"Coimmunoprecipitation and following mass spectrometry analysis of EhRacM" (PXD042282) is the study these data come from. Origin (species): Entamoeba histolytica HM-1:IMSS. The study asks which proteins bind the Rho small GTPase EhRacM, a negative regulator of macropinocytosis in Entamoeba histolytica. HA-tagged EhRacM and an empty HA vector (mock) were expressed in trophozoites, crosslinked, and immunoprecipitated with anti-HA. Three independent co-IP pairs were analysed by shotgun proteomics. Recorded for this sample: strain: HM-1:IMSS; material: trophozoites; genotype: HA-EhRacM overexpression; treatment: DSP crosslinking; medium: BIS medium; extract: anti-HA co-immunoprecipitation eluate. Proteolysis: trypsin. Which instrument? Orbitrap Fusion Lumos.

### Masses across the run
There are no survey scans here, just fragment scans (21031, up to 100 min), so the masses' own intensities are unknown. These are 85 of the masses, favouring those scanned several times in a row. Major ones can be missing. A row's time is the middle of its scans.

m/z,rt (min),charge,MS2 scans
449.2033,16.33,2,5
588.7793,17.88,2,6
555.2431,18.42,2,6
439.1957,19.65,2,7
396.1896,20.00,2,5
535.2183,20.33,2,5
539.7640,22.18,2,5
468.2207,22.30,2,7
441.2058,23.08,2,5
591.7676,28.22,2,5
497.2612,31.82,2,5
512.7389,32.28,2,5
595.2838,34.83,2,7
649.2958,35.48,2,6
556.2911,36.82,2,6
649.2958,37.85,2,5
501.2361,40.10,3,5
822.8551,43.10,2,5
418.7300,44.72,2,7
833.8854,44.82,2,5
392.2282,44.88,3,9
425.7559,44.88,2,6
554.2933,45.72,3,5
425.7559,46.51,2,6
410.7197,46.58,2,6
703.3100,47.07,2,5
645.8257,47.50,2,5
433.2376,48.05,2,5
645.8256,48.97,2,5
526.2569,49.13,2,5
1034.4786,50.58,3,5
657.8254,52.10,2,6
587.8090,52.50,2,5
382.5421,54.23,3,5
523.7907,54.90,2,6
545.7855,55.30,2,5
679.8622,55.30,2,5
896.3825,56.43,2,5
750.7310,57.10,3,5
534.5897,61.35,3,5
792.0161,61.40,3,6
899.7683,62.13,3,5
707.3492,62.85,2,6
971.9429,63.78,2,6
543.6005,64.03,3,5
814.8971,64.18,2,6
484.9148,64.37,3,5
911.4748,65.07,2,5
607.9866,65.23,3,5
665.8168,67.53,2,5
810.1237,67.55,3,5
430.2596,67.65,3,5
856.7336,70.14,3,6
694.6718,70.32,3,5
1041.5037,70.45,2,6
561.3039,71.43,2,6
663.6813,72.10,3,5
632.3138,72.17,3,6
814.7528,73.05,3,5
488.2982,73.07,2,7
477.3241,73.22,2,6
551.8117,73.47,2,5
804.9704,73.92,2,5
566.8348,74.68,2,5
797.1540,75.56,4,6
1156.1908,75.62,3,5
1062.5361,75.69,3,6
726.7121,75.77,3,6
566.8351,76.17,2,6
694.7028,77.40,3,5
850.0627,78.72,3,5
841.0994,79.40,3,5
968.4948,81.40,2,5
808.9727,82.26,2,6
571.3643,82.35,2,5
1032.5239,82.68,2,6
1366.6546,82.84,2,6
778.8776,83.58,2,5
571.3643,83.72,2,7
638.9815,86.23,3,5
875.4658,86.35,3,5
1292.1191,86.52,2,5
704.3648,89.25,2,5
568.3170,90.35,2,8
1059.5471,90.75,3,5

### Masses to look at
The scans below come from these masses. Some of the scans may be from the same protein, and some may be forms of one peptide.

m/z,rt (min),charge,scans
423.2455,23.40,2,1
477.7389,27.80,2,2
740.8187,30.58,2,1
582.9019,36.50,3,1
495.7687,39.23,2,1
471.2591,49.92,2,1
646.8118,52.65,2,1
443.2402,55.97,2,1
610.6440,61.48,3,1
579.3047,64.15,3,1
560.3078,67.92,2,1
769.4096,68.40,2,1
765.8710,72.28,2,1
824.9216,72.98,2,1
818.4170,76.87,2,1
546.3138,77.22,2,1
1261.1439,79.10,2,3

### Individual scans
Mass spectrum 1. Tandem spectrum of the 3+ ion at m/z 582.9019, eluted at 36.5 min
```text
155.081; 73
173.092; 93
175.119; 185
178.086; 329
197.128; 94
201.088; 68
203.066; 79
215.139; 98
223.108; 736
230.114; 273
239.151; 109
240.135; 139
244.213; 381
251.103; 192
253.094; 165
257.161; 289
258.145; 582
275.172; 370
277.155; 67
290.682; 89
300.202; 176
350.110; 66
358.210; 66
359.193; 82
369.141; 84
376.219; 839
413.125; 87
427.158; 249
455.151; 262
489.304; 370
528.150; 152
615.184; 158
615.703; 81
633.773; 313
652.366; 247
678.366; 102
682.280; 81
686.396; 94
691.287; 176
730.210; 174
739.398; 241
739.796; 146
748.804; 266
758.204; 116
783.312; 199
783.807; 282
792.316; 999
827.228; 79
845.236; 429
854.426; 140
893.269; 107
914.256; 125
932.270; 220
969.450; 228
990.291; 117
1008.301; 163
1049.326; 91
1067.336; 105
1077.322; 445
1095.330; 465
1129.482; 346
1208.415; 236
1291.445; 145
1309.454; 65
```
Proposed sequence: YSDDHC(cam)DDSYLTQK
ID confidence: 99%
Other possibilities: none in contention
Ions assigned:
ion	m/z
int. LT-H2O	197.128
int. SD	203.066
int. LT	215.139
a2	223.108
int. TQ	230.114
b2	251.103
int. DH	253.094
y2-H2O	257.161
y2-NH3	258.145
y2	275.172
int. YL	277.155
y3-H2O	358.210
y3-NH3	359.193
y3	376.219
int. DHC(cam)	413.125
int. SDDH	455.151
y4	489.304
int. DDHC(cam)	528.150
y10^2+	633.773
y5	652.366
y11-H2O^2+	682.280
y11^2+	691.287
y6	739.398
y12-H2O^2+	739.796
y12^2+	748.804
y13-H2O^2+	783.312
y13-NH3^2+	783.807
y13^2+	792.316
y7	854.426
b7	893.269
y8	969.450
b8-H2O	990.291
b8	1008.301
a9	1067.336
b9-H2O	1077.322
b9	1095.330
y9	1129.482

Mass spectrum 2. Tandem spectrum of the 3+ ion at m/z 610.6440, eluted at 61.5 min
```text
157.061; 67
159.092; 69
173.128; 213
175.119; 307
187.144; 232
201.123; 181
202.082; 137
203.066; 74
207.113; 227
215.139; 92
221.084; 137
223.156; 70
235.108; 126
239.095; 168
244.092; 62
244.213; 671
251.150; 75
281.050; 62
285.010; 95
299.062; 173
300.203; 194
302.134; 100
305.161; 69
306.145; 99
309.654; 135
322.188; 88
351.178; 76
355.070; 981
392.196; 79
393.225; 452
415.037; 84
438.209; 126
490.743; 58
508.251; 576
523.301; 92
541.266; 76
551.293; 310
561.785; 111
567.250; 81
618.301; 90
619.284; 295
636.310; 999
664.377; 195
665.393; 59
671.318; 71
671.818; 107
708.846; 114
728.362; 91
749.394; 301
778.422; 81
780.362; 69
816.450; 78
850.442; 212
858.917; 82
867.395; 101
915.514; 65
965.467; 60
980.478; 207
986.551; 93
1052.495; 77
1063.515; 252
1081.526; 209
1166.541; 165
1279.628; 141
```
Proposed sequence: LSNVHINSDTLQDAFR
ID confidence: 99%
Other possibilities: none in contention
Ions assigned:
ion	m/z
a2	173.128
y1	175.119
int. TL-CO	187.144
b2	201.123
int. SN	202.082
int. SD	203.066
int. TL	215.139
int. HI-CO	223.156
int. QD	244.092
int. HI	251.150
y2-NH3	305.161
y5-H2O^2+	309.654
y2	322.188
int. NVH	351.178
y3	393.225
int. SNVH	438.209
b9^2+	490.743
y4	508.251
a5	523.301
b10^2+	541.266
b5	551.293
y5-H2O	618.301
y5-NH3	619.284
y5	636.310
b6	664.377
y12^2+	708.846
y6	749.394
b7	778.422
y7	850.442
y15^2+	858.917
y8	965.467
b9	980.478
y9	1052.495
b10-H2O	1063.515
b10	1081.526
y10	1166.541
y11	1279.628

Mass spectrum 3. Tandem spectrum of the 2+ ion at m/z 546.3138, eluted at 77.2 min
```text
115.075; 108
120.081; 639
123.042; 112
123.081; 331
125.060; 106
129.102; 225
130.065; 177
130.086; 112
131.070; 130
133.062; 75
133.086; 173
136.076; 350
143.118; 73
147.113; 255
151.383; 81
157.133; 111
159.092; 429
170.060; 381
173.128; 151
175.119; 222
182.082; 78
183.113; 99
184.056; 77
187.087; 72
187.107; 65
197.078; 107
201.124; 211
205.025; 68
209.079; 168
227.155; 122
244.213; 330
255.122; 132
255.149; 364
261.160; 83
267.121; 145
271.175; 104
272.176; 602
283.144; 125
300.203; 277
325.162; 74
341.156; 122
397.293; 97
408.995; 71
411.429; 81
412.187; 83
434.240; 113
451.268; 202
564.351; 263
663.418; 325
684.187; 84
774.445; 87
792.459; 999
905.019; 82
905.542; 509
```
Proposed sequence: WLEVIYLR
ID confidence: 90%
Other possibilities: none in contention
Ions assigned:
ion	m/z
imm. Y	136.076
imm. W	159.092
y1	175.119
y2-NH3	271.175
a2	272.176
y3-NH3	434.240
y3	451.268
y4	564.351
y5	663.418
y6-H2O	774.445
y6	792.459
y7	905.542

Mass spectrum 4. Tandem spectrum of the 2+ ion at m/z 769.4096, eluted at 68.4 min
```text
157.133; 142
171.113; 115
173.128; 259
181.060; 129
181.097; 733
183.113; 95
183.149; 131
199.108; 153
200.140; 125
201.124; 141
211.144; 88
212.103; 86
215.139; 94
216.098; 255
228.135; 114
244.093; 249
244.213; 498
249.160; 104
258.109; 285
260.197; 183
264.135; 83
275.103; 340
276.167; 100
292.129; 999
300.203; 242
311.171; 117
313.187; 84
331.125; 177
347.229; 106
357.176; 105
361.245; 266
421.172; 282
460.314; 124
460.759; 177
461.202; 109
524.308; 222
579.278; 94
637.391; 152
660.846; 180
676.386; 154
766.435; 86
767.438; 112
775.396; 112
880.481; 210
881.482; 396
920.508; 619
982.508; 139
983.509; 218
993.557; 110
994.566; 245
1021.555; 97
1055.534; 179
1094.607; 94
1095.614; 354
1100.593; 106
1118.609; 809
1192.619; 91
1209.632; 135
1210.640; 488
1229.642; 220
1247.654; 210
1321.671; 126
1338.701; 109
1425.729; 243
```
Proposed sequence: ISQDTLNELYTLK
ID confidence: 99%
Other possibilities: none in contention
Ions assigned:
ion	m/z
a2	173.128
b2-H2O	183.113
b2	201.124
y2	260.197
b3-H2O	311.171
y3	361.245
y4	524.308
y5	637.391
y6	766.435
y7	880.481
y8	993.557
y9	1094.607
y10-NH3	1192.619
y10	1209.632

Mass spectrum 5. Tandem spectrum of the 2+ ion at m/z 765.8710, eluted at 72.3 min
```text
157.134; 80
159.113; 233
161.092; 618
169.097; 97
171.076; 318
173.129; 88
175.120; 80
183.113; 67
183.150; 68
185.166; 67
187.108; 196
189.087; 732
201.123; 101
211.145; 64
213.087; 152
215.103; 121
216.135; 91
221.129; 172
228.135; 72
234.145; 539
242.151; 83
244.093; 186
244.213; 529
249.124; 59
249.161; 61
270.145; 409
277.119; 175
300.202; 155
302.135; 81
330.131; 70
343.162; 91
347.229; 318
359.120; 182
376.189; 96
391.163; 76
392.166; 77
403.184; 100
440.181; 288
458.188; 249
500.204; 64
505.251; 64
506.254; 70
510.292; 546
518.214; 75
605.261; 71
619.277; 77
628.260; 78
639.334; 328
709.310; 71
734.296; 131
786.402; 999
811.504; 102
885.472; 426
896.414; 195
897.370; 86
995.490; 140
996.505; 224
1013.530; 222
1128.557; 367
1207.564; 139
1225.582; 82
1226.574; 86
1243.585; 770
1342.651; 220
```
Proposed sequence: TSVDDQVFEYLSK
ID confidence: 99%
Other possibilities: none in contention
Ions assigned:
ion	m/z
int. SV-CO	159.113
a2	161.092
int. SV-H2O	169.097
b2-H2O	171.076
int. LS-CO	173.129
int. LS-H2O	183.113
int. SV	187.108
b2	189.087
int. LS	201.123
int. VD	215.103
y2-H2O	216.135
int. QV	228.135
y2	234.145
int. DQ	244.093
int. FE-CO	249.124
b3-H2O	270.145
int. FE	277.119
int. SVD	302.135
int. VDD	330.131
int. DQV	343.162
y3	347.229
int. DDQ	359.120
int. VFE	376.189
b4	403.184
int. FEY	440.181
int. VDDQ	458.188
b5-H2O	500.204
y4	510.292
b5	518.214
b6-H2O	628.260
y5	639.334
y6	786.402
y7	885.472
y8-NH3	996.505
y8	1013.530
y9	1128.557
y10-H2O	1225.582
y10	1243.585
y11	1342.651

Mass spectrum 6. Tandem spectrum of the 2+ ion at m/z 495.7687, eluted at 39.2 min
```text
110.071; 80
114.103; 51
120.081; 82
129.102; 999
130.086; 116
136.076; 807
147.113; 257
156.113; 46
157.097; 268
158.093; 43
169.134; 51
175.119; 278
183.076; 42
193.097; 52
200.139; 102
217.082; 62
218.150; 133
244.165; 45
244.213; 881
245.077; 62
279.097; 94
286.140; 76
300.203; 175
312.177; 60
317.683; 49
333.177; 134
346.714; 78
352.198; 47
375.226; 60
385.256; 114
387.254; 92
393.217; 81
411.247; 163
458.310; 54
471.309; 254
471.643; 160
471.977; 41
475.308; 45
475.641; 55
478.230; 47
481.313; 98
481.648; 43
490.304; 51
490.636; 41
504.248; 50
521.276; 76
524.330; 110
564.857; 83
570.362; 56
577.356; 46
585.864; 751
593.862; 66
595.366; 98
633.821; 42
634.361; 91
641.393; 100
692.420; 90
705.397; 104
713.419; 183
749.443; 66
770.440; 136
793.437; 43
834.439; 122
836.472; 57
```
Proposed sequence: GVEALQM(ox)VK
ID confidence: 99%
Other possibilities: none in contention
Ions assigned:
ion	m/z
a2	129.102
y1-NH3	130.086
y1	147.113
b2	157.097
b3	286.140
y5^2+	317.683
y3	393.217
y4-NH3	504.248
y4	521.276
y5-CH4SO	570.362
y5	634.361
y6	705.397
y7-CH4SO	770.440
y7	834.439

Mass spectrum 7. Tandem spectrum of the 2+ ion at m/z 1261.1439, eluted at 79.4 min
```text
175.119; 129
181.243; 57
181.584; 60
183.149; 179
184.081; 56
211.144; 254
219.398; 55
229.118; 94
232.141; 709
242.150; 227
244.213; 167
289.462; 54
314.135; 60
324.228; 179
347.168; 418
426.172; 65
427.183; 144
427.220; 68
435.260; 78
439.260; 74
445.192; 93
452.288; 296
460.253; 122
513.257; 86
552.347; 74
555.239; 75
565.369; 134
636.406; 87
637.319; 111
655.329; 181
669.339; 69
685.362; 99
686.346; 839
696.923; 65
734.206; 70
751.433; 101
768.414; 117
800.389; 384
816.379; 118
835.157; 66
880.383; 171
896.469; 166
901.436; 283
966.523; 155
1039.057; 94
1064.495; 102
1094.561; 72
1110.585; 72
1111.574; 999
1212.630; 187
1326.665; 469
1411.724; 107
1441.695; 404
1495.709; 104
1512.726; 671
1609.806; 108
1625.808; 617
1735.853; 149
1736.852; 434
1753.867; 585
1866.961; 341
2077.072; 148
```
Proposed sequence: VESEPLIQLADNTPLTNPEINGR isolated at M+1
ID confidence: 90%
Other possibilities: none in contention
Ions assigned:
ion	m/z
y1	175.119
b2	229.118
y2	232.141
b4-H2O	427.183
b4	445.192
b6-H2O	637.319
b6	655.329
y6	685.362
b7	768.414
b8	896.469
y20-NH3^2+	1094.561
y10	1110.585
y16-NH3	1735.853
y16-NH3 isotope	1736.852

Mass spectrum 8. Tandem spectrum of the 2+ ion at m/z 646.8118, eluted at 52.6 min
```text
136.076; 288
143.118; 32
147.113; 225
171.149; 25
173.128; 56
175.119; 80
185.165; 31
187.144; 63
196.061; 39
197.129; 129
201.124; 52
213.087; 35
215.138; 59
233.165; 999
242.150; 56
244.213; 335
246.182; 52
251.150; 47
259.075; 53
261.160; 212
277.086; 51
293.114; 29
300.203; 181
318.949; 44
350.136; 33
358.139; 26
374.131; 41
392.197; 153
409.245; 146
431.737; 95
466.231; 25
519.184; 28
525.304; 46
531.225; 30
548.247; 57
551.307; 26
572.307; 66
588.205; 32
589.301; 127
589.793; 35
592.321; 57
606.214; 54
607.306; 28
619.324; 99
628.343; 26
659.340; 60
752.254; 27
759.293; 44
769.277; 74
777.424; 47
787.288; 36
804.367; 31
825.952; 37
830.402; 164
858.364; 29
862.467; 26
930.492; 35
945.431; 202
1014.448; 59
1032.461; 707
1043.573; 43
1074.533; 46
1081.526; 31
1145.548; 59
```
Proposed sequence: FLSN(deam)GNSYYVK
ID confidence: 99%
Other possibilities: none in contention
Ions assigned:
ion	m/z
imm. Y	136.076
y1	147.113
int. LS-CO	173.128
int. LS	201.124
a2	233.165
y2	246.182
b2	261.160
int. SN(deam)GN	374.131
y3	409.245
y4	572.307
y5	659.340
y7	830.402
y8	945.431
y9-H2O	1014.448
y9	1032.461
y10	1145.548

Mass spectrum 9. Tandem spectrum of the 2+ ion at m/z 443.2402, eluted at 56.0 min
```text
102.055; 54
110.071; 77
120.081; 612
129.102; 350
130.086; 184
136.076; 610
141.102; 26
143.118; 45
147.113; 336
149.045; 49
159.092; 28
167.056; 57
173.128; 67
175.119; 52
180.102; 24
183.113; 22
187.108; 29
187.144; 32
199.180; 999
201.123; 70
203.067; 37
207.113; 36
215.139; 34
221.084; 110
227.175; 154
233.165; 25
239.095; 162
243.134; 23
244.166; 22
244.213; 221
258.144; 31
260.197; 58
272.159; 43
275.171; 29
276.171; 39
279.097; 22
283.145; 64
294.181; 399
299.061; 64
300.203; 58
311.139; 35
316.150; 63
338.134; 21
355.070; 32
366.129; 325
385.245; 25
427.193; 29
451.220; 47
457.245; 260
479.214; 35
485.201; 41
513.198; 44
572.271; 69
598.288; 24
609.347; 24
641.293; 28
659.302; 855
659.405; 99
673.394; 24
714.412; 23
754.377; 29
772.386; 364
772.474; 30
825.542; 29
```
Proposed sequence: IISDYFK
ID confidence: 99%
Other possibilities: none in contention
Ions assigned:
ion	m/z
imm. F	120.081
y1-H2O	129.102
y1-NH3	130.086
imm. Y	136.076
y1	147.113
int. IS-CO	173.128
int. IS-H2O	183.113
a2	199.180
int. IS	201.123
int. SD	203.067
b2	227.175
y2-H2O	276.171
int. DY	279.097
int. YF-CO	283.145
y2	294.181
int. YF	311.139
int. ISD	316.150
int. SDY	366.129
y3	457.245
int. ISDY	479.214
int. SDYF	513.198
y4	572.271
y5-H2O	641.293
y5	659.302
y6-H2O	754.377
y6	772.386

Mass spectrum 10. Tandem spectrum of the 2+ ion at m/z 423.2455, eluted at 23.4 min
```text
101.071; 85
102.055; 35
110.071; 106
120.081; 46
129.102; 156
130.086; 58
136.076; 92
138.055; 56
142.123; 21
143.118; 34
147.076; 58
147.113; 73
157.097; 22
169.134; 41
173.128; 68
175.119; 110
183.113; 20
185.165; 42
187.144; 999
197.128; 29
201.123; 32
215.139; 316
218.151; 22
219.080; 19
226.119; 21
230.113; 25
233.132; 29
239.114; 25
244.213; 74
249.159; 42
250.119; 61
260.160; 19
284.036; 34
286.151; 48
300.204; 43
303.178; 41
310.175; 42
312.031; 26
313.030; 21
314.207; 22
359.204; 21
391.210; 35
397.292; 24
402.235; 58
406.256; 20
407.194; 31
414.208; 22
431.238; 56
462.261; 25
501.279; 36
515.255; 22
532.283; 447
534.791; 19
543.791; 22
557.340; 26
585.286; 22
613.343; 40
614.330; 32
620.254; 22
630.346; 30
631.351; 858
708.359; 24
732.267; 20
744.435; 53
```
Proposed sequence: TLVTQQR
ID confidence: 99%
Other possibilities: none in contention
Ions assigned:
ion	m/z
imm. Q	101.071
int. VT-CO	173.128
y1	175.119
int. VT-H2O	183.113
a2	187.144
b2-H2O	197.128
int. VT	201.123
b2	215.139
int. TQ	230.113
y2-NH3	286.151
y2	303.178
b3	314.207
y3-NH3	414.208
y3	431.238
y4-NH3	515.255
y4	532.283
y5-H2O	613.343
y5-NH3	614.330
y5	631.351
y6	744.435

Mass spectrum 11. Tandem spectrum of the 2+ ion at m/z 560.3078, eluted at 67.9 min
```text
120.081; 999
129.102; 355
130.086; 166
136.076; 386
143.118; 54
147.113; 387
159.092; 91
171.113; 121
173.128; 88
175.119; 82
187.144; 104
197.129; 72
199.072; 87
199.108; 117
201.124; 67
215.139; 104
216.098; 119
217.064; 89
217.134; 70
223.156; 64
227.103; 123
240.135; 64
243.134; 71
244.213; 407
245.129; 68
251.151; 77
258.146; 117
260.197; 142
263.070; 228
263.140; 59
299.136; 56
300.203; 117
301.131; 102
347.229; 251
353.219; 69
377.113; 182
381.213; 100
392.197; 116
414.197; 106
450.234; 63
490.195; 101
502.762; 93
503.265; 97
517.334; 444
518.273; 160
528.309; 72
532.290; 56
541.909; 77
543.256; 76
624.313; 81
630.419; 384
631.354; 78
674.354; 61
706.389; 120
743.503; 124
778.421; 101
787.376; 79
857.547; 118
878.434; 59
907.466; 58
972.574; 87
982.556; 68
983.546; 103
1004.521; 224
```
Proposed sequence: M(ox)DNLLGISLK
ID confidence: 99%
Other possibilities: none in contention
Ions assigned:
ion	m/z
y1-H2O	129.102
y1-NH3	130.086
y1	147.113
b2-CH4SO	199.072
int. GIS-H2O	240.135
int. GIS	258.146
y2	260.197
b2	263.070
y3	347.229
b3	377.113
b4	490.195
y5	517.334
parent-CH4SO^2+	528.309
y6	630.419
y7	743.503
y8	857.547
y9	972.574

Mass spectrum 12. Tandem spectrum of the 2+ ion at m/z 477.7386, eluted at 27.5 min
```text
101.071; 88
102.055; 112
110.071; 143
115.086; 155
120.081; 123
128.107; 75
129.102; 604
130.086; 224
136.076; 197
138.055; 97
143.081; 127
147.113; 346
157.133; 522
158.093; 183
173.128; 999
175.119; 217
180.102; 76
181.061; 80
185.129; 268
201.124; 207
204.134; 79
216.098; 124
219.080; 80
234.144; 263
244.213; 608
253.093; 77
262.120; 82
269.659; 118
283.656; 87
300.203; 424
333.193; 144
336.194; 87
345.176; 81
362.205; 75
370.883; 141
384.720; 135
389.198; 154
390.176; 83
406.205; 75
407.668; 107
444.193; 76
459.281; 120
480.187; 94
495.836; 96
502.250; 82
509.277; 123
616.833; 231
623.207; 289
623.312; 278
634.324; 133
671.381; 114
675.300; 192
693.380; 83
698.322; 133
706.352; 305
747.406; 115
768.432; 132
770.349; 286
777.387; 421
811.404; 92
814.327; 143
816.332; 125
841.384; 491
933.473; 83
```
Proposed sequence: IAM(ox)NFQSK
ID confidence: 99%
Other possibilities: none in contention
Ions assigned:
ion	m/z
imm. Q	101.071
imm. F	120.081
y1-H2O	129.102
y1-NH3	130.086
y1	147.113
a2	157.133
b2	185.129
y2	234.144
y3-NH3	345.176
y3	362.205
int. NFQ	390.176
int. AM(ox)NF	480.187
y4	509.277
y5	623.312
y6-CH4SO	706.352
y6	770.349
y7-CH4SO	777.387
y7	841.384

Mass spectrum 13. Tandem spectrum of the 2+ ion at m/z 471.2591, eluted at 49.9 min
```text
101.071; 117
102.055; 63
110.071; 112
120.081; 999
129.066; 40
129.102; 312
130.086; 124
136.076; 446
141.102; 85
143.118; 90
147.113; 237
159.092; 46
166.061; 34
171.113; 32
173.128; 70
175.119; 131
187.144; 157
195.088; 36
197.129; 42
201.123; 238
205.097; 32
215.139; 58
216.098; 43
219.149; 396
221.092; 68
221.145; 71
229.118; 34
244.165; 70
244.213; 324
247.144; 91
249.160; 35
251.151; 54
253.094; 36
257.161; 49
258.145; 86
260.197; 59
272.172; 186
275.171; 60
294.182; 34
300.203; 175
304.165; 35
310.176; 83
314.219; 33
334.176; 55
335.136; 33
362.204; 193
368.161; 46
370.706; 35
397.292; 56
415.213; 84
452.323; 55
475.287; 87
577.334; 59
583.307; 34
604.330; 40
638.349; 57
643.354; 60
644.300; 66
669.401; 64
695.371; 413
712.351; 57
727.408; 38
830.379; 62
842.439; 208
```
Proposed sequence: VFGYLSQK
ID confidence: 99%
Other possibilities: none in contention
Ions assigned:
ion	m/z
imm. Q	101.071
imm. F	120.081
y1-H2O	129.102
y1-NH3	130.086
imm. Y	136.076
y1	147.113
int. LS-CO	173.128
int. LS	201.123
int. FG	205.097
int. SQ	216.098
a2	219.149
int. GY	221.092
b2	247.144
y2-H2O	257.161
y2-NH3	258.145
y2	275.171
b3	304.165
int. GYL	334.176
y3	362.204
int. FGY	368.161
y4	475.287
y5	638.349
y6	695.371
y7	842.439

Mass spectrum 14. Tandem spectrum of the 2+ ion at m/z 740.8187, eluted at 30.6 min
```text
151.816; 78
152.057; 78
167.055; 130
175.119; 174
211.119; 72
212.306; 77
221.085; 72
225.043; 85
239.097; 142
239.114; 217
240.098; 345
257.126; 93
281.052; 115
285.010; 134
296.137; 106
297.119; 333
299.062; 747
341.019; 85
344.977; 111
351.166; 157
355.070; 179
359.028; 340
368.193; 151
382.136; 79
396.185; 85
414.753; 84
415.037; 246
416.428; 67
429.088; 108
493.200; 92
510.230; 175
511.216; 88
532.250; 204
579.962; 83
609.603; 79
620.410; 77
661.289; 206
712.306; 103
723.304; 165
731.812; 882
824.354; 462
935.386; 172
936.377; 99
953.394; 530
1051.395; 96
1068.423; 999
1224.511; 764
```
Proposed sequence: QQGVDEYENNER
ID confidence: 99%
Other possibilities: none in contention
Ions assigned:
ion	m/z
y1	175.119
b2-H2O	239.114
b2-NH3	240.098
b2	257.126
b3-H2O	296.137
b3-NH3	297.119
b4-NH3	396.185
b5-H2O	510.230
b5-NH3	511.216
y4	532.250
y5	661.289
parent-H2O^2+	731.812
y6	824.354
y7-H2O	935.386
y7-NH3	936.377
y7	953.394
y8-NH3	1051.395
y8	1068.423
y10	1224.511

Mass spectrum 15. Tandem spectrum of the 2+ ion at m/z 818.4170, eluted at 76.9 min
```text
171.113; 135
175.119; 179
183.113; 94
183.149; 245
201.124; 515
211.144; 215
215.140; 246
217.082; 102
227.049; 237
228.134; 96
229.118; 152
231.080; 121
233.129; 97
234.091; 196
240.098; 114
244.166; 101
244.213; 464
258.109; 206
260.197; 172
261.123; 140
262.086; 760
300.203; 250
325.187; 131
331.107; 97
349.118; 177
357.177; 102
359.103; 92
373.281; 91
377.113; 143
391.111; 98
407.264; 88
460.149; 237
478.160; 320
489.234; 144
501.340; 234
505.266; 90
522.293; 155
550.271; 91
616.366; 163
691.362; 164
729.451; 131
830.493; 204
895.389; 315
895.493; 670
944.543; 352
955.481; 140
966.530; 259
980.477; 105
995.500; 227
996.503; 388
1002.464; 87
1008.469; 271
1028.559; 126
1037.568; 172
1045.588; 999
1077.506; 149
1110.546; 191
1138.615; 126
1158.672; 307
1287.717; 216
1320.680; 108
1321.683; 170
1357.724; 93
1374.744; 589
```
Proposed sequence: TC(cam)SEITNTLDQLIK
ID confidence: 99%
Other possibilities: none in contention
Ions assigned:
ion	m/z
int. LD-CO	201.124
int. IT	215.140
int. SE	217.082
int. LD	229.118
a2	234.091
y2	260.197
b2	262.086
b3-H2O	331.107
b3	349.118
int. LDQ	357.177
int. C(cam)SE-H2O	359.103
y3	373.281
int. C(cam)SE	377.113
b4-H2O	460.149
b4	478.160
y4	501.340
y5	616.366
y6	729.451
y7	830.493
y8	944.543
b9-H2O	1002.464
y9-NH3	1028.559
y9	1045.588
y10	1158.672
y11	1287.717
y12-NH3	1357.724
y12	1374.744

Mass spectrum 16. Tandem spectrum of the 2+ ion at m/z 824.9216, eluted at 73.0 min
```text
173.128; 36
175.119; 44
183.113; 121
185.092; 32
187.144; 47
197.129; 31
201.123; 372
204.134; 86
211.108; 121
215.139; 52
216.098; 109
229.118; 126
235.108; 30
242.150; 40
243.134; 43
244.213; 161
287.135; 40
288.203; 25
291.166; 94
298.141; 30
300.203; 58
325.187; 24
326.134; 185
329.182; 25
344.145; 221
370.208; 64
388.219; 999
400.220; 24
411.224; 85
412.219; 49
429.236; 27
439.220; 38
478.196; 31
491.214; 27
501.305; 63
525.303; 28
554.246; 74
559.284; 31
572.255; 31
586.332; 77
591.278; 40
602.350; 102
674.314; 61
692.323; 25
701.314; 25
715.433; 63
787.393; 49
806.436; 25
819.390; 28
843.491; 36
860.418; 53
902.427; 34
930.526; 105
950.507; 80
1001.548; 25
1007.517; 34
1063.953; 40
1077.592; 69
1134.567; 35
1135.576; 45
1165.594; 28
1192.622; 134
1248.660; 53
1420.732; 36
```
Proposed sequence: EVDIDFSQITIPSGK
ID confidence: 90%
Other possibilities: none in contention
Ions assigned:
ion	m/z
int. PS	185.092
int. IT-CO	187.144
int. IT-H2O	197.129
a2	201.123
y2	204.134
b2-H2O	211.108
int. IT	215.139
b2	229.118
int. FS	235.108
int. QI	242.150
y3	291.166
b3-H2O	326.134
int. SQI	329.182
b3	344.145
y4-H2O	370.208
y4	388.219
b4-H2O	439.220
int. DFSQ	478.196
int. DIDF	491.214
y5	501.305
b5-H2O	554.246
b5	572.255
y6	602.350
b6-H2O	701.314
y7	715.433
y8	843.491
y9	930.526
y10	1077.592
y11	1192.622
y13	1420.732
Likely also present: NTALLQAESLLSSSGR, 2+, precursor 823.94. Ions: y1 175.119, b2 216.098, b3 287.135, b4 400.220, y8 806.436, y11 1134.567

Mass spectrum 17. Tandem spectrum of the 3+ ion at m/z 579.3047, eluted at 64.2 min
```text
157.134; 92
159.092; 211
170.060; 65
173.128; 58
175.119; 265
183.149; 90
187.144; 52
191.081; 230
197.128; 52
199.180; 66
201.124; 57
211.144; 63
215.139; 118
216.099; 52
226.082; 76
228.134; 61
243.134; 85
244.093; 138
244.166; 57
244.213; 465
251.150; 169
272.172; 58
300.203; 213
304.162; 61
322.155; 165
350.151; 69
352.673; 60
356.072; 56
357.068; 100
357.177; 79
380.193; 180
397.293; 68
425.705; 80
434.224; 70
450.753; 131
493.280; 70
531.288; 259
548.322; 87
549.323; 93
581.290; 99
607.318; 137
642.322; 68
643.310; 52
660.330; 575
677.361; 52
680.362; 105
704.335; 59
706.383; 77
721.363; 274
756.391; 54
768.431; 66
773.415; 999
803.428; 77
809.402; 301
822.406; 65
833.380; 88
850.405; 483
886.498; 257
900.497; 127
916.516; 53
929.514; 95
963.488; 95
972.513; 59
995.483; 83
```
Proposed sequence: LHELNNEIIENLER
ID confidence: 99%
Other possibilities: none in contention
Ions assigned:
ion	m/z
y1	175.119
int. EL-CO	215.139
int. NE-CO	216.099
int. NE-H2O	226.082
int. LN	228.134
int. EL	243.134
int. NE	244.093
b2	251.150
y2	304.162
y5-NH3^2+	322.155
b6-NH3^2+	352.673
int. ELN	357.177
b3	380.193
b7^2+	425.705
b4	493.280
y4	531.288
b5	607.318
y5-H2O	642.322
y5-NH3	643.310
y5	660.330
b6-NH3	704.335
b6	721.363
y6-NH3	756.391
y6	773.415
a7	822.406
b7-NH3	833.380
b7	850.405
y7	886.498
b8	963.488

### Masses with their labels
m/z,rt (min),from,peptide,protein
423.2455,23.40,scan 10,TLVTQQR,Ras-GAP domain-containing protein (B1N493)
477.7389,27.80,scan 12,IAM(ox)NFQSK,Ras-GAP domain-containing protein (B1N493)
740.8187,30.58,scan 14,QQGVDEYENNER,THO complex subunitTHOC2 C-terminal domain-containing protein (C4M3S4)
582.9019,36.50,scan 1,YSDDHC(cam)DDSYLTQK,Uncharacterized protein (C4LZ82)
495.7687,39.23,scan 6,GVEALQM(ox)VK,Leucine rich repeat protein (C4M657)
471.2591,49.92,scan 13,VFGYLSQK,Leucine rich repeat protein (C4M657)
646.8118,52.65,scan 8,FLSN(deam)GNSYYVK,Uncharacterized protein (C4LZ82)
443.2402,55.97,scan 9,IISDYFK,Ras-GAP domain-containing protein (B1N493)
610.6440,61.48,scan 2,LSNVHINSDTLQDAFR,Leucine rich repeat protein (C4M657)
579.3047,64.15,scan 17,LHELNNEIIENLER,THO complex subunitTHOC2 C-terminal domain-containing protein (C4M3S4)
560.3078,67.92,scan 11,M(ox)DNLLGISLK,Leucine rich repeat protein (C4M657)
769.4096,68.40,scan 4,ISQDTLNELYTLK,Leucine rich repeat protein (C4M657)
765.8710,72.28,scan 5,TSVDDQVFEYLSK,Leucine rich repeat protein (C4M657)
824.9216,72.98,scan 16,EVDIDFSQITIPSGK,Uncharacterized protein (C4LZ82)
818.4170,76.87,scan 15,TC(cam)SEITNTLDQLIK,THO complex subunitTHOC2 C-terminal domain-containing protein (C4M3S4)
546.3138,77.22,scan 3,WLEVIYLR,Leucine rich repeat protein (C4M657)
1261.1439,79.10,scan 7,VESEPLIQLADNTPLTNPEINGR isolated at M+1,2.t00127

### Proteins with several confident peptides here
- Scans 1, 8 and 16: 3 peptides of Uncharacterized protein (EHI_104740, C4LZ82). These scans cover residues 45-55, 88-102 and 135-148 of its 194 residues.
- Scans 2, 3, 4, 5, 6, 11 and 13: 7 peptides of Leucine rich repeat protein (EHI_042890, C4M657). These scans cover residues 49-56, 125-137, 296-305, 379-394, 439-447, 457-469 and 570-577 of its 657 residues.
- Scans 9, 10 and 12: 3 peptides of Ras-GAP domain-containing protein (EHI_185440, B1N493). These scans cover residues 33-39, 49-55 and 130-137 of its 162 residues.
- Scans 14, 15 and 17: 3 peptides of THO complex subunitTHOC2 C-terminal domain-containing protein (EHI_052850, C4M3S4). These scans cover residues 265-278, 452-463 and 704-717 of its 735 residues.